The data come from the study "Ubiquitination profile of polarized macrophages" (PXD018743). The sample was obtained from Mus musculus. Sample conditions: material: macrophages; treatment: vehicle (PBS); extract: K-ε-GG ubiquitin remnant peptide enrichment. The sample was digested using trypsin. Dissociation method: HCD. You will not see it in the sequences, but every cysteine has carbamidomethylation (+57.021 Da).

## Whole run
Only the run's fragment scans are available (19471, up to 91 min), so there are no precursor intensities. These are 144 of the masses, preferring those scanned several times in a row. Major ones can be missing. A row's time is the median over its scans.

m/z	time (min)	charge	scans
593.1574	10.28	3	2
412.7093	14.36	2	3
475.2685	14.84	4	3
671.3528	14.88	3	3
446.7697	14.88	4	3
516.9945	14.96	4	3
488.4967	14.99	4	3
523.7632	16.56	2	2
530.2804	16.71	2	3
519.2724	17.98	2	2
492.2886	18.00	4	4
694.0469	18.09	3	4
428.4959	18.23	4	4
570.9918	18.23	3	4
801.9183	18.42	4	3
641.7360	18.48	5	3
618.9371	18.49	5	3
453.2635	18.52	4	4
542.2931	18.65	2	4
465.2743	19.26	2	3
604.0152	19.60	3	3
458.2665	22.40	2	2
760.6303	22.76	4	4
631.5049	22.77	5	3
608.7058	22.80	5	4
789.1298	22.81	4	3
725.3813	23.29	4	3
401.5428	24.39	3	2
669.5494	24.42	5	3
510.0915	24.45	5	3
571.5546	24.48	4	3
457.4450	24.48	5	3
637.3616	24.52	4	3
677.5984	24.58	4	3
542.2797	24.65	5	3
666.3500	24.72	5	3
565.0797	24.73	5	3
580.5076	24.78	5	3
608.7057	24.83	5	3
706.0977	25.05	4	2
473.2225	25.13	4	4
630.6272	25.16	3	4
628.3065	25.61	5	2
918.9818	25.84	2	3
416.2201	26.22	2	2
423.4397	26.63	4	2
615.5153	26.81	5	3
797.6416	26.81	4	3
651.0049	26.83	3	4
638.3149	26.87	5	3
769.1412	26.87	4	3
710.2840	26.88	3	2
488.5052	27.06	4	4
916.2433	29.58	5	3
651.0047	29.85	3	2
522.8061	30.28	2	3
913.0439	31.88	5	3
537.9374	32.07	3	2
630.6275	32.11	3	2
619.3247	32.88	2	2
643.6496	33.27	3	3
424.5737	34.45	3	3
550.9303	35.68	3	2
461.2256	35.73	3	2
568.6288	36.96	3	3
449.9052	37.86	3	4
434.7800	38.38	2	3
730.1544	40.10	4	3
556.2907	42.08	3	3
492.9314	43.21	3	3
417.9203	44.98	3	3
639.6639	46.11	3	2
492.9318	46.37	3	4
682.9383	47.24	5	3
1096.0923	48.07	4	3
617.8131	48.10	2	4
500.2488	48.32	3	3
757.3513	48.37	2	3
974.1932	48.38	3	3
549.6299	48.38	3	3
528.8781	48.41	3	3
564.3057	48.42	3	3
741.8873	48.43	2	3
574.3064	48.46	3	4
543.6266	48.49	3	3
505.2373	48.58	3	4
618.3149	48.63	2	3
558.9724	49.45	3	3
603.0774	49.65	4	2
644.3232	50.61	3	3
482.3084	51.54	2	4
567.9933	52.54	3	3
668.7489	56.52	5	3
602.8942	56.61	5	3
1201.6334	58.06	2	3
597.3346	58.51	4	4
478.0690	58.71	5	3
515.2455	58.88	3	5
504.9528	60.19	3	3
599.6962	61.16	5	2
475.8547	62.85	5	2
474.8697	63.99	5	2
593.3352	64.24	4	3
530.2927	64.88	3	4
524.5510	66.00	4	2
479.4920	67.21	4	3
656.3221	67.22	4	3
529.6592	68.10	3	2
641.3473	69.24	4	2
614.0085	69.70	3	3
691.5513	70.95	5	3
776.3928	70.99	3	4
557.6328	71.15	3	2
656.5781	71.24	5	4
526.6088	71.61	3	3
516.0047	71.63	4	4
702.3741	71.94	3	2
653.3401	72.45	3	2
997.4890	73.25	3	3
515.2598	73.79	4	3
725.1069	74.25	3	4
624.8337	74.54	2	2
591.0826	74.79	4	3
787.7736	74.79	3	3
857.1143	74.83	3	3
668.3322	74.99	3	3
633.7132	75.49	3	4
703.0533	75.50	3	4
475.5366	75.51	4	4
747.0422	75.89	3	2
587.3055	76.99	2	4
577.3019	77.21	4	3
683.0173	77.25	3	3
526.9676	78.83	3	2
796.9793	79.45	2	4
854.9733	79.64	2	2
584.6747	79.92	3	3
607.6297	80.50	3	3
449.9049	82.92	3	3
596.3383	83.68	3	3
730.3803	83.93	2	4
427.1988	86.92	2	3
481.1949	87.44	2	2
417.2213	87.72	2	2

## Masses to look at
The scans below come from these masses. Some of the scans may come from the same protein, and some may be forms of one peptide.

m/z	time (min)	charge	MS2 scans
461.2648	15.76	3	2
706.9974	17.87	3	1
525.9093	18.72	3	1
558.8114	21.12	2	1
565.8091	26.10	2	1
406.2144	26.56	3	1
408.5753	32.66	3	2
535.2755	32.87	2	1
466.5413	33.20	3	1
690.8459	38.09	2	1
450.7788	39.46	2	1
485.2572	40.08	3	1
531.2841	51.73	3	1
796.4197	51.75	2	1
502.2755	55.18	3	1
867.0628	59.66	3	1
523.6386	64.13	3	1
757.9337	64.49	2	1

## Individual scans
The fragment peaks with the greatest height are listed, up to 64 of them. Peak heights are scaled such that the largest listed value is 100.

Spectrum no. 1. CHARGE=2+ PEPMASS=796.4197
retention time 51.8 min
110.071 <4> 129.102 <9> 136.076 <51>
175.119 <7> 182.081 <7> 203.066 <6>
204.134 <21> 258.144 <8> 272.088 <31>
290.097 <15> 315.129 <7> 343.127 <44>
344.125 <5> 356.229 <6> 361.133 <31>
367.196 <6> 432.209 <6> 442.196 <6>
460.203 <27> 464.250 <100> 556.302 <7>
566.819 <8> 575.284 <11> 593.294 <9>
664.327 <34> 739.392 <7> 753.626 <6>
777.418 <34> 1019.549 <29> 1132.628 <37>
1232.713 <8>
Peptide candidates:
1. SDSAVLK[GG]LAEPYGK (0.99)
Interpreted peaks: y4 464.250, immonium Y 136.076, b4-H2O 343.127, y9 1132.628, y7 777.418, y6 664.327, b3-H2O 272.088, b4 361.133, y8 1019.549, b5 460.203, y2 204.134, b3 290.097, y5-H2O 575.284, y5 593.294, y1-H2O 129.102, y9^2 566.819, internal SAV 258.144, y3 367.196, b5-H2O 442.196, internal LK[GG] 356.229, b2 203.066, a5 432.209

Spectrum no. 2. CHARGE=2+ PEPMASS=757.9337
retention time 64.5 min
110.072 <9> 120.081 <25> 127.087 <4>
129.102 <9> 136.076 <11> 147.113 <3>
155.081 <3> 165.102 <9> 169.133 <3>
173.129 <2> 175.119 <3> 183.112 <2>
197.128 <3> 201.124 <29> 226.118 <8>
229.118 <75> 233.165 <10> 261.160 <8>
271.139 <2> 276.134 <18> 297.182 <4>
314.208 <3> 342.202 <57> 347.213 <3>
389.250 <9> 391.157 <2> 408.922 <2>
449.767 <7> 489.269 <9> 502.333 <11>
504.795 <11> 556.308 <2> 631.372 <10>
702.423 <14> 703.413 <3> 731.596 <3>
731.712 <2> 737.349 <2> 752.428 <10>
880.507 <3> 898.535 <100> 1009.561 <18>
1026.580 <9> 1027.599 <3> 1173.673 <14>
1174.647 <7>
Peptide candidates:
1. DLLFQPVAELK[GG]K (0.98)
Interpreted peaks: y7 898.535, b2 229.118, b3 342.202, a2 201.124, immonium F 120.081, y8-NH3 1009.561, internal FQ 276.134, y9 1173.673, y5 702.423, y3 502.333, y8-H2O^2 504.795, internal LF-CO 233.165, internal PVAELK[GG] 752.428, y4 631.372, y1-H2O 129.102, y2 389.250, y8 1026.580, b4 489.269, internal LF 261.160, internal QP 226.118, y7^2 449.767, internal PV-CO 169.133, y1 147.113, a3 314.208, internal PV 197.128, internal AELK[GG] 556.308

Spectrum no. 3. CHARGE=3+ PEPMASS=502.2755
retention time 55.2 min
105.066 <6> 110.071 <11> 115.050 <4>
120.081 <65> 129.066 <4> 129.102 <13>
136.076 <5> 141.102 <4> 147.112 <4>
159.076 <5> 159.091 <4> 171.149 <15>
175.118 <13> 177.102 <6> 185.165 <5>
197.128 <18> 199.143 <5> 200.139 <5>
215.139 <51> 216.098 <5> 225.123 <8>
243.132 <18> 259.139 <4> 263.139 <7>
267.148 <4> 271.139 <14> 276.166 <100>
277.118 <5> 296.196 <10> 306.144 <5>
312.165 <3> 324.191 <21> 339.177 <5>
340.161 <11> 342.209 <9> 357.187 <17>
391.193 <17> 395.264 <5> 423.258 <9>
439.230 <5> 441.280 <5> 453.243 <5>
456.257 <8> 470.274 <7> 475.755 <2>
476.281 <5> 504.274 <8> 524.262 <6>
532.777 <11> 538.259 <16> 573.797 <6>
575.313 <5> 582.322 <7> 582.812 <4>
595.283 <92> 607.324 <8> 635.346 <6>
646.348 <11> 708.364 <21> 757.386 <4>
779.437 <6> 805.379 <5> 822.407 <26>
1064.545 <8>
Peptide candidates:
1. ELVVK[GG]NLGFDTR (0.99)
Interpreted peaks: y2 276.166, y5 595.283, immonium F 120.081, a2 215.139, y7 822.407, y6 708.364, b3-H2O 324.191, b2 243.132, y3 391.193, internal K[GG]N 357.187, y4 538.259, internal VV-CO 171.149, y1 175.118, y8^2 532.777, b4-H2O 423.258, y8 1064.545, internal VK[GG]N 456.257, b2-H2O 225.123, internal K[GG]NL 470.274, y9-NH3^2 573.797, y8-NH3^2 524.262, b6-H2O 779.437, internal VVK[GG] 441.280, y7-NH3 805.379, internal VV 199.143, y2-NH3 259.139

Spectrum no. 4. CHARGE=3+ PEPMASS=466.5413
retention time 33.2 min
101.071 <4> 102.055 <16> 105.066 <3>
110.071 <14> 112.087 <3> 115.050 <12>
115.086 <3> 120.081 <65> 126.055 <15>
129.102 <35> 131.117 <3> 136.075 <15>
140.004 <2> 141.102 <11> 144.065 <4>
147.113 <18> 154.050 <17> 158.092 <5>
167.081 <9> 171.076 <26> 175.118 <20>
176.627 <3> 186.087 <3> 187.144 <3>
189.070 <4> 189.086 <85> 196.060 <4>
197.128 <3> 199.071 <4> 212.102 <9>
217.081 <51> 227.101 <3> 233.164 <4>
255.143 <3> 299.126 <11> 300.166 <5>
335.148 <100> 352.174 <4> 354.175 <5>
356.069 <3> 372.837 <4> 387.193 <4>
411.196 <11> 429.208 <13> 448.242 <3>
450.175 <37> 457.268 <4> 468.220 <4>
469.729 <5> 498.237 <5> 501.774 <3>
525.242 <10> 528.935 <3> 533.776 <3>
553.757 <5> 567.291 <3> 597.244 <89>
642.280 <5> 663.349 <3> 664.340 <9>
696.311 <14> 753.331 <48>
Peptide candidates:
1. SEEGK[GG]GVFDCR (0.99)
Interpreted peaks: y2 335.148, y4 597.244, a2 189.086, immonium F 120.081, b2 217.081, y6 753.331, y3 450.175, y1 175.118, immonium E 102.055, y5 696.311, internal EGK[GG] 429.208, y4^2 299.126, internal EGK[GG]-H2O 411.196, y1-NH3 158.092, y7^2 498.237, internal GK[GG] 300.166, b2-H2O 199.071, immonium R-NH3 112.087

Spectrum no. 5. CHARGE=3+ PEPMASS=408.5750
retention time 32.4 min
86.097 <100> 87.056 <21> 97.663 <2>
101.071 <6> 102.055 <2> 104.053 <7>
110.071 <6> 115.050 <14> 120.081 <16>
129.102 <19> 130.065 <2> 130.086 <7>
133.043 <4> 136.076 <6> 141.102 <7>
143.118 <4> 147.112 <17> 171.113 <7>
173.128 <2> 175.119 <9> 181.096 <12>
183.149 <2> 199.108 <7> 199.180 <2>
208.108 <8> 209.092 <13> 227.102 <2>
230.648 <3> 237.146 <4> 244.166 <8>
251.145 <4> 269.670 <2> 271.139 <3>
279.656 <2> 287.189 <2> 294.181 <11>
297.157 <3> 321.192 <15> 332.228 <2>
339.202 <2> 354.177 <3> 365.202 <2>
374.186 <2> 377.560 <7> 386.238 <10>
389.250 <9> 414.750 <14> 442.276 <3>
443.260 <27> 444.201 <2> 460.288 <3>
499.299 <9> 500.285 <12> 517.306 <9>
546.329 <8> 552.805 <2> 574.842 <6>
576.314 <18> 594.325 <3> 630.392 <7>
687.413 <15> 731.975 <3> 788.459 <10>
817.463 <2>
Peptide candidates:
1. QPLPTGLQK[GG]K (0.99)
Interpreted peaks: immonium L/I 86.097, y7^2 443.260, y1-H2O 129.102, b6-H2O 576.314, y1 147.112, y5 687.413, b3-H2O 321.192, b2-NH3 209.092, y3-NH3 500.285, internal PT-H2O 181.096, y6 788.459, y2 389.250, y3 517.306, y3-H2O 499.299, b2-H2O 208.108, y1-NH3 130.086, internal GL 171.113, internal PT 199.108, y4 630.392, a1 101.071, internal GL-CO 143.118, b6 594.325, b3 339.202

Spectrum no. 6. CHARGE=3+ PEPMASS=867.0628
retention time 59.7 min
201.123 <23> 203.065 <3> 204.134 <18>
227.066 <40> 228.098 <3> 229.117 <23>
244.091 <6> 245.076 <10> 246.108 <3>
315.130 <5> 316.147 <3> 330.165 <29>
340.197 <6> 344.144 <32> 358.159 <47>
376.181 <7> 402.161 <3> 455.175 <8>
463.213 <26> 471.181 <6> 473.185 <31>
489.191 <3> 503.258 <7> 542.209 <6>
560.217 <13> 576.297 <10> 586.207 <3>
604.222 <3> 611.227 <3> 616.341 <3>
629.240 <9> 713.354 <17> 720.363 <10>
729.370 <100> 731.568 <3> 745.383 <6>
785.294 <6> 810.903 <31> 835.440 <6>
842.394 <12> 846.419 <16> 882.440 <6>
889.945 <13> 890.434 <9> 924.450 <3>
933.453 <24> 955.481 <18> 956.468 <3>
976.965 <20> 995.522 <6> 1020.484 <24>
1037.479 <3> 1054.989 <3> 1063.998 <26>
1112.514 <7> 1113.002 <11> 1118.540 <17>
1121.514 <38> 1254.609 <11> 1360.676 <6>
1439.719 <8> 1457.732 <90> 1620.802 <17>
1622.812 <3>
Peptide candidates:
1. [Acetyl]-SDLDSSSSSAYPK[GG]YLEHLSGDGK (0.99)
Interpreted peaks: y12^2 729.370, y12 1457.732, b3 358.159, b2-H2O 227.066, y20^2 1121.514, internal DLD 344.144, y13^2 810.903, b4 473.185, a3 330.165, y19^2 1063.998, y5 463.213, y16^2 933.453, y18^2 1020.484, internal DL 229.117, internal LS 201.123, y17^2 976.965, y2 204.134, y9 955.481, y10 1118.540, y7 713.354, y13 1620.802, y14^2 846.419, b5 560.217, y8 842.394, y20-NH3^2 1113.002, y6 576.297, b2 245.076, y12-H2O^2 720.363, b6-H2O 629.240, b4-H2O 455.175, y12-H2O 1439.719, y4 376.181, internal YPK[GG] 503.258, b5-H2O 542.209, internal PK[GG]YLE 745.383, internal PK[GG]YLEH 882.440, y11 1360.676, internal PK[GG] 340.197, internal SSA-H2O 228.098, internal SSA 246.108, y19-H2O^2 1054.989, y16-H2O^2 924.450, internal LDS 316.147, internal PK[GG]YL 616.341, internal DS 203.065

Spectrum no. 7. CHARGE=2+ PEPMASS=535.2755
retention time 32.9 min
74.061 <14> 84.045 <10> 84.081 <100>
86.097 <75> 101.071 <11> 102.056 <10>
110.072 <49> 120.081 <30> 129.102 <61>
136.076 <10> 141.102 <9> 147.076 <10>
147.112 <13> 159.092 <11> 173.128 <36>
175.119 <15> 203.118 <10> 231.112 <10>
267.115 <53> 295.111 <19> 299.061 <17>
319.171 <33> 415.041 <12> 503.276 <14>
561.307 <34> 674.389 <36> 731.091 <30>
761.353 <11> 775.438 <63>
Peptide candidates:
1. M[Oxidation]FTLK[GG]GSR (0.99)
Interpreted peaks: immonium L/I 86.097, y6 775.438, a2 267.115, y5 674.389, y4 561.307, y3 319.171, immonium F 120.081, b2 295.111, y1 175.119, prec-CH4SO^2 503.276, immonium T 74.061, b2-CH4SO 231.112

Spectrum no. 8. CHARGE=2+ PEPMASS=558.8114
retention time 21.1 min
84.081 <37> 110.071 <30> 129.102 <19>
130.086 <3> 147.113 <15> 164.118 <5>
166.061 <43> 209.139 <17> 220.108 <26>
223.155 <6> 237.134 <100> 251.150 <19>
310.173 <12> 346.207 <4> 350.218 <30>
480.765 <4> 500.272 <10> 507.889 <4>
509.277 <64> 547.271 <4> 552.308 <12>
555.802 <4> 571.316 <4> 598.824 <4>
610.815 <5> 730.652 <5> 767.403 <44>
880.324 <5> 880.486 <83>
Peptide candidates:
1. VHLSQK[GG]YK (0.99)
Interpreted peaks: b2 237.134, y6 880.486, y7^2 509.277, y5 767.403, immonium K-NH3 84.081, b3 350.218, immonium H 110.071, y1-H2O 129.102, internal HL 251.150, a2 209.139, y1 147.113, y3 552.308, y2 310.173, y7-H2O^2 500.272, internal HL-CO 223.155, internal LSQK[GG] 571.316, y1-NH3 130.086

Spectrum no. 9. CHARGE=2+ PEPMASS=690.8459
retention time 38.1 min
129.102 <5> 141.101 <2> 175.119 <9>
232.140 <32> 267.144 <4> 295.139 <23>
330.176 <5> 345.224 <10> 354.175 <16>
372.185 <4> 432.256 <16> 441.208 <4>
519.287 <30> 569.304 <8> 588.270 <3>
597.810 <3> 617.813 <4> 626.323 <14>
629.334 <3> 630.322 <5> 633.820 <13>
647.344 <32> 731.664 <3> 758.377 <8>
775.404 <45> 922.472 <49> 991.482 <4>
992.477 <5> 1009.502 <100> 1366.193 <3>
Peptide candidates:
1. [Acetyl]-SK[GG]SFQQSSLGR (0.99)
Interpreted peaks: y9 1009.502, y8 922.472, y7 775.404, y6 647.344, y2 232.140, y5 519.287, b2-H2O 354.175, y4 432.256, y10^2 626.323, y3 345.224, y1 175.119, y7-NH3 758.377, internal K[GG]S 330.176, y6-NH3 630.322, y9-NH3 992.477, b3-H2O 441.208, y10-NH3^2 617.813, b2 372.185, y6-H2O 629.334

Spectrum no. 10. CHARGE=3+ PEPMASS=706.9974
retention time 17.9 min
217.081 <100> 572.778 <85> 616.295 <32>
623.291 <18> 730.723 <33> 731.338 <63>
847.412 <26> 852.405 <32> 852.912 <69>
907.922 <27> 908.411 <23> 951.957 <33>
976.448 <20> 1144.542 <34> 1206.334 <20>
Peptide candidates:
1. TDAQK[GG]TESPAEGKEQEEK (0.90)
Interpreted peaks: b2 217.081, y10^2 572.778, y13^2 731.338, y10 1144.542, y16^2 951.957, y11^2 616.295, y14^2 852.405, y15-NH3^2 907.922, y7 847.412, y8 976.448

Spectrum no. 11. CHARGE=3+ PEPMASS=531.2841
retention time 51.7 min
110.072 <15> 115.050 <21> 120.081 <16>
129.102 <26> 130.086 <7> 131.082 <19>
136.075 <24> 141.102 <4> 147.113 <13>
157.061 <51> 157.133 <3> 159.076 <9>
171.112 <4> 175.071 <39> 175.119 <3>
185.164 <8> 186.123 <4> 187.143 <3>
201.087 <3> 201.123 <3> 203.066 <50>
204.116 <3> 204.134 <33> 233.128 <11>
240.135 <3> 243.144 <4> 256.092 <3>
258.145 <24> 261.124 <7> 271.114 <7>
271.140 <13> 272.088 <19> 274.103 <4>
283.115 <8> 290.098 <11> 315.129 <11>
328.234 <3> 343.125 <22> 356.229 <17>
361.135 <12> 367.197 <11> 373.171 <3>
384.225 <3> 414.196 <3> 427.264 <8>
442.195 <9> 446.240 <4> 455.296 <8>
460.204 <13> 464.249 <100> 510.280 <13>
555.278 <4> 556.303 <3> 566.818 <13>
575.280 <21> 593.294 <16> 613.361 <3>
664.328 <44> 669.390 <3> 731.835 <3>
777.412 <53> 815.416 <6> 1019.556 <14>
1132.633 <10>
The same neutral mass as scan 1, at another charge and at about the same time. Recurring here: scan 1's y3, y4, y5, y6, y7, y8, y9 and y9^2.
Peptide candidates:
1. SDSAVLK[GG]LAEPYGK (0.99)
Interpreted peaks: y4 464.249, y7 777.412, b2 203.066, y6 664.328, a2 175.071, y2 204.134, y1-H2O 129.102, internal SAV 258.145, immonium Y 136.075, b4-H2O 343.125, y5-H2O 575.280, internal SA-CO 131.082, b3-H2O 272.088, internal LK[GG] 356.229, y5 593.294, y8 1019.556, y9^2 566.818, b5 460.204, y1 147.113, y8^2 510.280, b4 361.135, y3 367.197, internal PY-CO 233.128, b3 290.098, y9 1132.633, b5-H2O 442.195, internal SA 159.076, internal K[GG]LA 427.264, internal VLK[GG] 455.296, y1-NH3 130.086, internal PY 261.124, internal DSA 274.103, y4-H2O 446.240, internal AV 171.112, y2-H2O 186.123, b6-H2O 555.278, internal LK[GG]-CO 328.234, internal DSA-H2O 256.092, internal SAV-H2O 240.135, internal DSAV 373.171, internal AE 201.087

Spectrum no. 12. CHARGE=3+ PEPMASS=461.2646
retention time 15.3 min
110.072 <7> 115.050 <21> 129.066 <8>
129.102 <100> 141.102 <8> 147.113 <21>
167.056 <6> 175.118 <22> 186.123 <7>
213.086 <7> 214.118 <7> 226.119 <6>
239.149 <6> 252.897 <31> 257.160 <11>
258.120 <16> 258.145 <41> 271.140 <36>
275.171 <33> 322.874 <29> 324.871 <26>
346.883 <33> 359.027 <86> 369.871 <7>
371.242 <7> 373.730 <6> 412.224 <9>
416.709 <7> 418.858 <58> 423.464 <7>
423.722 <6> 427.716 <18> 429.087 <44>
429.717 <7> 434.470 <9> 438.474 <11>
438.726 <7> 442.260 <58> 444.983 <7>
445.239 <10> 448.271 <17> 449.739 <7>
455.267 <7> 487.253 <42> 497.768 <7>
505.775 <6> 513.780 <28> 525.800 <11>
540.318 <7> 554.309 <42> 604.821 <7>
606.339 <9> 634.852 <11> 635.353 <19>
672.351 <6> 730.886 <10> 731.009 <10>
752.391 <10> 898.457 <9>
Peptide candidates:
1. IK[GG]KPEGKPDQK (0.85)
2. IKKPEGK[GG]PDQK (0.10)
Interpreted peaks (first sequence): y1-H2O 129.102, y4 487.253, b9^2 554.309, y2-NH3 258.145, y2 275.171, y9^2 513.780, y1 147.113, b7^2 448.271, y10^2 634.852, y2-H2O 257.160, y8 898.457, y8^2 449.739, prec-H2O^3 455.267

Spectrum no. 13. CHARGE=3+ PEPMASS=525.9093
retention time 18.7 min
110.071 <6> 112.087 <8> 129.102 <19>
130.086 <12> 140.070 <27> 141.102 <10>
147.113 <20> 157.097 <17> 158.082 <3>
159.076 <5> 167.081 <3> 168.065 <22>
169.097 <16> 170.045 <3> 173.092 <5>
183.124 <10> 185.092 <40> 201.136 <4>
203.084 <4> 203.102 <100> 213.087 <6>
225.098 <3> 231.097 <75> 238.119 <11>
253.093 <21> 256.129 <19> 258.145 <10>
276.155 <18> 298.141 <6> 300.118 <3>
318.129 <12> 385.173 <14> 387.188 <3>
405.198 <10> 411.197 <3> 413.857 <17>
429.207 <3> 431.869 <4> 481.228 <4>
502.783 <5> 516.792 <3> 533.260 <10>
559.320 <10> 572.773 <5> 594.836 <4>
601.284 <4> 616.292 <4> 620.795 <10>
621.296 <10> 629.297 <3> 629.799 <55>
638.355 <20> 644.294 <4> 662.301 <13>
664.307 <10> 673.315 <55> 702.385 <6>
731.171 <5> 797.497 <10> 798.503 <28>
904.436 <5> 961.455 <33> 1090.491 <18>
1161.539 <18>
Peptide candidates:
1. TESPAEGK[GG]EQEEK (0.99)
Interpreted peaks: y3^2 203.102, b2 231.097, y10^2 629.799, y11^2 673.315, internal SP 185.092, y7 961.455, y1 147.113, internal SPA 256.129, y1-H2O 129.102, y2 276.155, y9 1161.539, y8 1090.491, internal SP-CO 157.097, internal PA 169.097, internal ESPA 385.173, y5 662.301, y1-NH3 130.086, b3 318.129, internal SPA-H2O 238.119, y4 533.260, internal PA-CO 141.102, y2-H2O 258.145, y10-H2O^2 M+1 621.296, y10-H2O^2 620.795, y3 405.198, y11-H2O^2 664.307, b2-H2O 213.087, internal PAE 298.141, y6 904.436, y5-H2O 644.294, y7^2 481.228, internal SP-H2O 167.081, internal EGK[GG]-H2O 411.197, b3-H2O 300.118, y3-H2O 387.188, internal EGK[GG] 429.207

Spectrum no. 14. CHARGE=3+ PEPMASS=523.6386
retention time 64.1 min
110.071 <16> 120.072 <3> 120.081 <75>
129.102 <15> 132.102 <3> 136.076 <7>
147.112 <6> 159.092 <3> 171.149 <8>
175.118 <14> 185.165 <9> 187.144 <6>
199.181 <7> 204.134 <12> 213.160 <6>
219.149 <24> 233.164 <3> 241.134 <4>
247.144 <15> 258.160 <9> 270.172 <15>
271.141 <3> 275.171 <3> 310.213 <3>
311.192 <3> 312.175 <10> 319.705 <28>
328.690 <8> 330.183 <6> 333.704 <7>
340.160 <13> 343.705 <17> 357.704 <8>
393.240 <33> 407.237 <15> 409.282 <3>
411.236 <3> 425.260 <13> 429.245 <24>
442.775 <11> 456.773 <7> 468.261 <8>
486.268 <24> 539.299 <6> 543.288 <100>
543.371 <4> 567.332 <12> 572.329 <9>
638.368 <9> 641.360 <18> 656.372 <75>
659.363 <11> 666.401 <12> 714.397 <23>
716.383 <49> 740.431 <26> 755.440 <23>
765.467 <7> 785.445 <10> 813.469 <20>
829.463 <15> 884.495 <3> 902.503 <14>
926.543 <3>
Peptide candidates:
1. LK[GG]DLGVLGSFIHR (0.90)
Interpreted peaks: immonium F 120.081, y6 716.383, b6 740.431, b5 641.360, immonium H 110.071, y7 829.463, y1 175.118, y3 425.260, y5 659.363, y2 312.175, y4 572.329, y5^2 330.183

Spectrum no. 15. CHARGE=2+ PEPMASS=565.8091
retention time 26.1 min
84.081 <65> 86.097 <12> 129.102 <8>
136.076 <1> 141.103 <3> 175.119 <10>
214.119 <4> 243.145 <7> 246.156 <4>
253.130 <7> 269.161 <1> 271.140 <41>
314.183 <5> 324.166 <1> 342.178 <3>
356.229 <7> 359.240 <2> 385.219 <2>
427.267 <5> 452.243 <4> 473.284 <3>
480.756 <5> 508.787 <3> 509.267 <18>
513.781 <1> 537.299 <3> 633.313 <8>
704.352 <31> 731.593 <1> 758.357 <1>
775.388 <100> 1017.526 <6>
Peptide candidates:
1. LK[GG]AACNLAR (0.99)
Interpreted peaks: y7 775.388, y6 704.352, y8^2 509.267, immonium L/I 86.097, y1 175.119, y5 633.313, b2 356.229, y8 1017.526, b3 427.267, internal K[GG]A 314.183, y2 246.156, y4 473.284, internal K[GG]AA 385.219, y3 359.240, y7-NH3 758.357

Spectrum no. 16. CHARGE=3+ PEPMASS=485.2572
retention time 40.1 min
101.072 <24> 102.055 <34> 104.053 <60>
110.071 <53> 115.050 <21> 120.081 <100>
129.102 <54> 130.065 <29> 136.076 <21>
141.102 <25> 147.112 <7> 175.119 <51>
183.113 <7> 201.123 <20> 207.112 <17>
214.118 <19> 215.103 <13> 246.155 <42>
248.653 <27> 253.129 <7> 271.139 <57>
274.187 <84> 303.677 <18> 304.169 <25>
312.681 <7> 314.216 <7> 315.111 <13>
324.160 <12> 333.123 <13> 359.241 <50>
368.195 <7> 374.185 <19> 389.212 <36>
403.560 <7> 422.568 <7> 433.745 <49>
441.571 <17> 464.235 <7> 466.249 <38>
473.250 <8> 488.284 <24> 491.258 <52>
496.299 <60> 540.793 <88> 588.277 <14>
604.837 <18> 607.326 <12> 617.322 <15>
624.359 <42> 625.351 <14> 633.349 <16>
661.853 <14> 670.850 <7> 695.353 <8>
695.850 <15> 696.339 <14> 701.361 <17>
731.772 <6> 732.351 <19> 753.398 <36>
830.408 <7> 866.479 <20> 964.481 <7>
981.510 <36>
Peptide candidates:
1. MK[GG]VDLEQHLAR (0.99)
Interpreted peaks: y9^2 540.793, immonium M 104.053, y4 496.299, immonium H 110.071, y8^2 491.258, y1 175.119, y3 359.241, y7^2 433.745, y5 624.359, y2 246.155, y6 753.398, y8 981.510, immonium E 102.055, y4^2 248.653, y5-NH3^2 304.169, immonium Q 101.072, y7 866.479, b2 374.185, b5 701.361, b4 588.277, y10^2 661.853, internal VD 215.103, y5-NH3 607.326, b3 473.250, b6 830.408, y8-NH3 964.481, y5^2 312.681, y6-H2O^2 368.195

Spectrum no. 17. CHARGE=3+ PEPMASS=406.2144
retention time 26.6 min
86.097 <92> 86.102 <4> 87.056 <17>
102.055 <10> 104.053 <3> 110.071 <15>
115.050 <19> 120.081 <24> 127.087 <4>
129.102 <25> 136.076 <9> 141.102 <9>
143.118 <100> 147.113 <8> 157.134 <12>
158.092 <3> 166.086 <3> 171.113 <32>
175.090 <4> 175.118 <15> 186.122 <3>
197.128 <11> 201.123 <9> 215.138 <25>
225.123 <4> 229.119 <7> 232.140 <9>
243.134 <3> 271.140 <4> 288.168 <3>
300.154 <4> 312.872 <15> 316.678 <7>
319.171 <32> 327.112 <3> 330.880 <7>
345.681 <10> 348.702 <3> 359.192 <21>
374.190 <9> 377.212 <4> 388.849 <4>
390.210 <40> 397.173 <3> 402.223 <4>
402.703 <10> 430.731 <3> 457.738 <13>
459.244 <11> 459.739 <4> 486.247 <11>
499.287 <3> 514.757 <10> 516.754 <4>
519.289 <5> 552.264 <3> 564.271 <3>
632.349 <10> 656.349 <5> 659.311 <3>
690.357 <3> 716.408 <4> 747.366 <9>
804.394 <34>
Peptide candidates:
1. AVELGDK[GG]ASGR (0.99)
Interpreted peaks: a2 143.118, immonium L/I 86.097, y4 390.210, y7 804.394, b2 171.113, y3 319.171, internal EL-CO 215.138, y1 175.118, y8^2 459.244, y5 632.349, y9-H2O^2 514.757, y7^2 402.703, immonium E 102.055, y6^2 374.190, internal VE-CO 201.123, y2 232.140, y6 747.366, y5^2 316.678, internal VE 229.119, b3 300.154, internal EL-H2O 225.123, y1-NH3 158.092, internal EL 243.134

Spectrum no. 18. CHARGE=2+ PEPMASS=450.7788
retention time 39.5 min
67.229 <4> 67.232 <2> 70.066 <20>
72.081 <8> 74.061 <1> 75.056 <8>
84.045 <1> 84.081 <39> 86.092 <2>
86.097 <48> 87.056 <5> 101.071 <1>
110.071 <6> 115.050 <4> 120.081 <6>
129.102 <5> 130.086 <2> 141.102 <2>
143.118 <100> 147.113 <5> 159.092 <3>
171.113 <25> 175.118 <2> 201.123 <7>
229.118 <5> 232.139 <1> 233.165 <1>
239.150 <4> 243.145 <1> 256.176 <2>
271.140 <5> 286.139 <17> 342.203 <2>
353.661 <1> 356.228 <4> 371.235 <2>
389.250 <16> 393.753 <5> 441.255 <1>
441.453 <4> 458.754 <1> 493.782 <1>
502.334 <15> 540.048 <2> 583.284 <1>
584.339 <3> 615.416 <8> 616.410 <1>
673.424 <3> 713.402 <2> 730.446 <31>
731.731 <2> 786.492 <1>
Peptide candidates:
1. GIDLLK[GG]K (0.98)
Interpreted peaks: a2 143.118, immonium L/I 86.097, immonium K-NH3 84.081, y5 730.446, b2 171.113, b3 286.139, y2 389.250, y3 502.334, y4 615.416, internal ID-CO 201.123, y1 147.113, y1-H2O 129.102, internal ID 229.118, internal LK[GG] 356.228, internal DLLK[GG] 584.339, internal IDL 342.203, y1-NH3 130.086

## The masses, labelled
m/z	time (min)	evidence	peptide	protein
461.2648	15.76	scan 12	IK[GG]KPEGKPDQK (site uncertain)	Matr3
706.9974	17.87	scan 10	TDAQK[GG]TESPAEGKEQEEK	Matr3
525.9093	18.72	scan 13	TESPAEGK[GG]EQEEK	Matr3
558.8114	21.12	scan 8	VHLSQK[GG]YK	Matr3
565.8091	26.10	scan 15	LK[GG]AACNLAR	Pfkp
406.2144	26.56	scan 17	AVELGDK[GG]ASGR	Usp7
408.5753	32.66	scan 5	QPLPTGLQK[GG]K	Vps33a
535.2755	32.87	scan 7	M[Oxidation]FTLK[GG]GSR	Vps33a
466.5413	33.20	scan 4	SEEGK[GG]GVFDCR	Pfkp
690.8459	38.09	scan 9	[Acetyl]-SK[GG]SFQQSSLGR	Matr3
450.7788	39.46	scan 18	GIDLLK[GG]K	Matr3 (or a close relative)
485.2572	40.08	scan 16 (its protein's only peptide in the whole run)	MK[GG]VDLEQHLAR	Ttyh2 (rests on one peptide)
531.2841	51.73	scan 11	SDSAVLK[GG]LAEPYGK	Matr3
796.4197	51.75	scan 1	SDSAVLK[GG]LAEPYGK	Matr3
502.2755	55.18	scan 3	ELVVK[GG]NLGFDTR	Pfkp
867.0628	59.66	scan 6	[Acetyl]-SDLDSSSSSAYPK[GG]YLEHLSGDGK	Pfkp
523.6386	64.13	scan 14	LK[GG]DLGVLGSFIHR	Vps33a
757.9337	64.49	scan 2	DLLFQPVAELK[GG]K	Pfkp

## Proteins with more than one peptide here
- Scans 1, 8, 9, 10, 11, 12, 13 and 18: 7 peptides of Matrin-3 (Matr3, Q8K310). These scans cover residues 2-12, 468-475, 477-487, 509-522, 583-589 and 612-629 of its 846 residues. 1 of the peptides could also come from a close relative.
- Scans 2, 3, 4, 6 and 15: 5 peptides of ATP-dependent 6-phosphofructokinase, platelet type (Pfkp, Q9WUA3). These scans cover residues 2-24, 107-115, 289-300, 654-664 and 725-736 of its 784 residues.
- Scans 5, 7 and 14: 3 peptides of Vacuolar protein sorting-associated protein 33A (Vps33a, Q9D2N9). These scans cover residues 63-70, 125-137 and 529-538 of its 598 residues.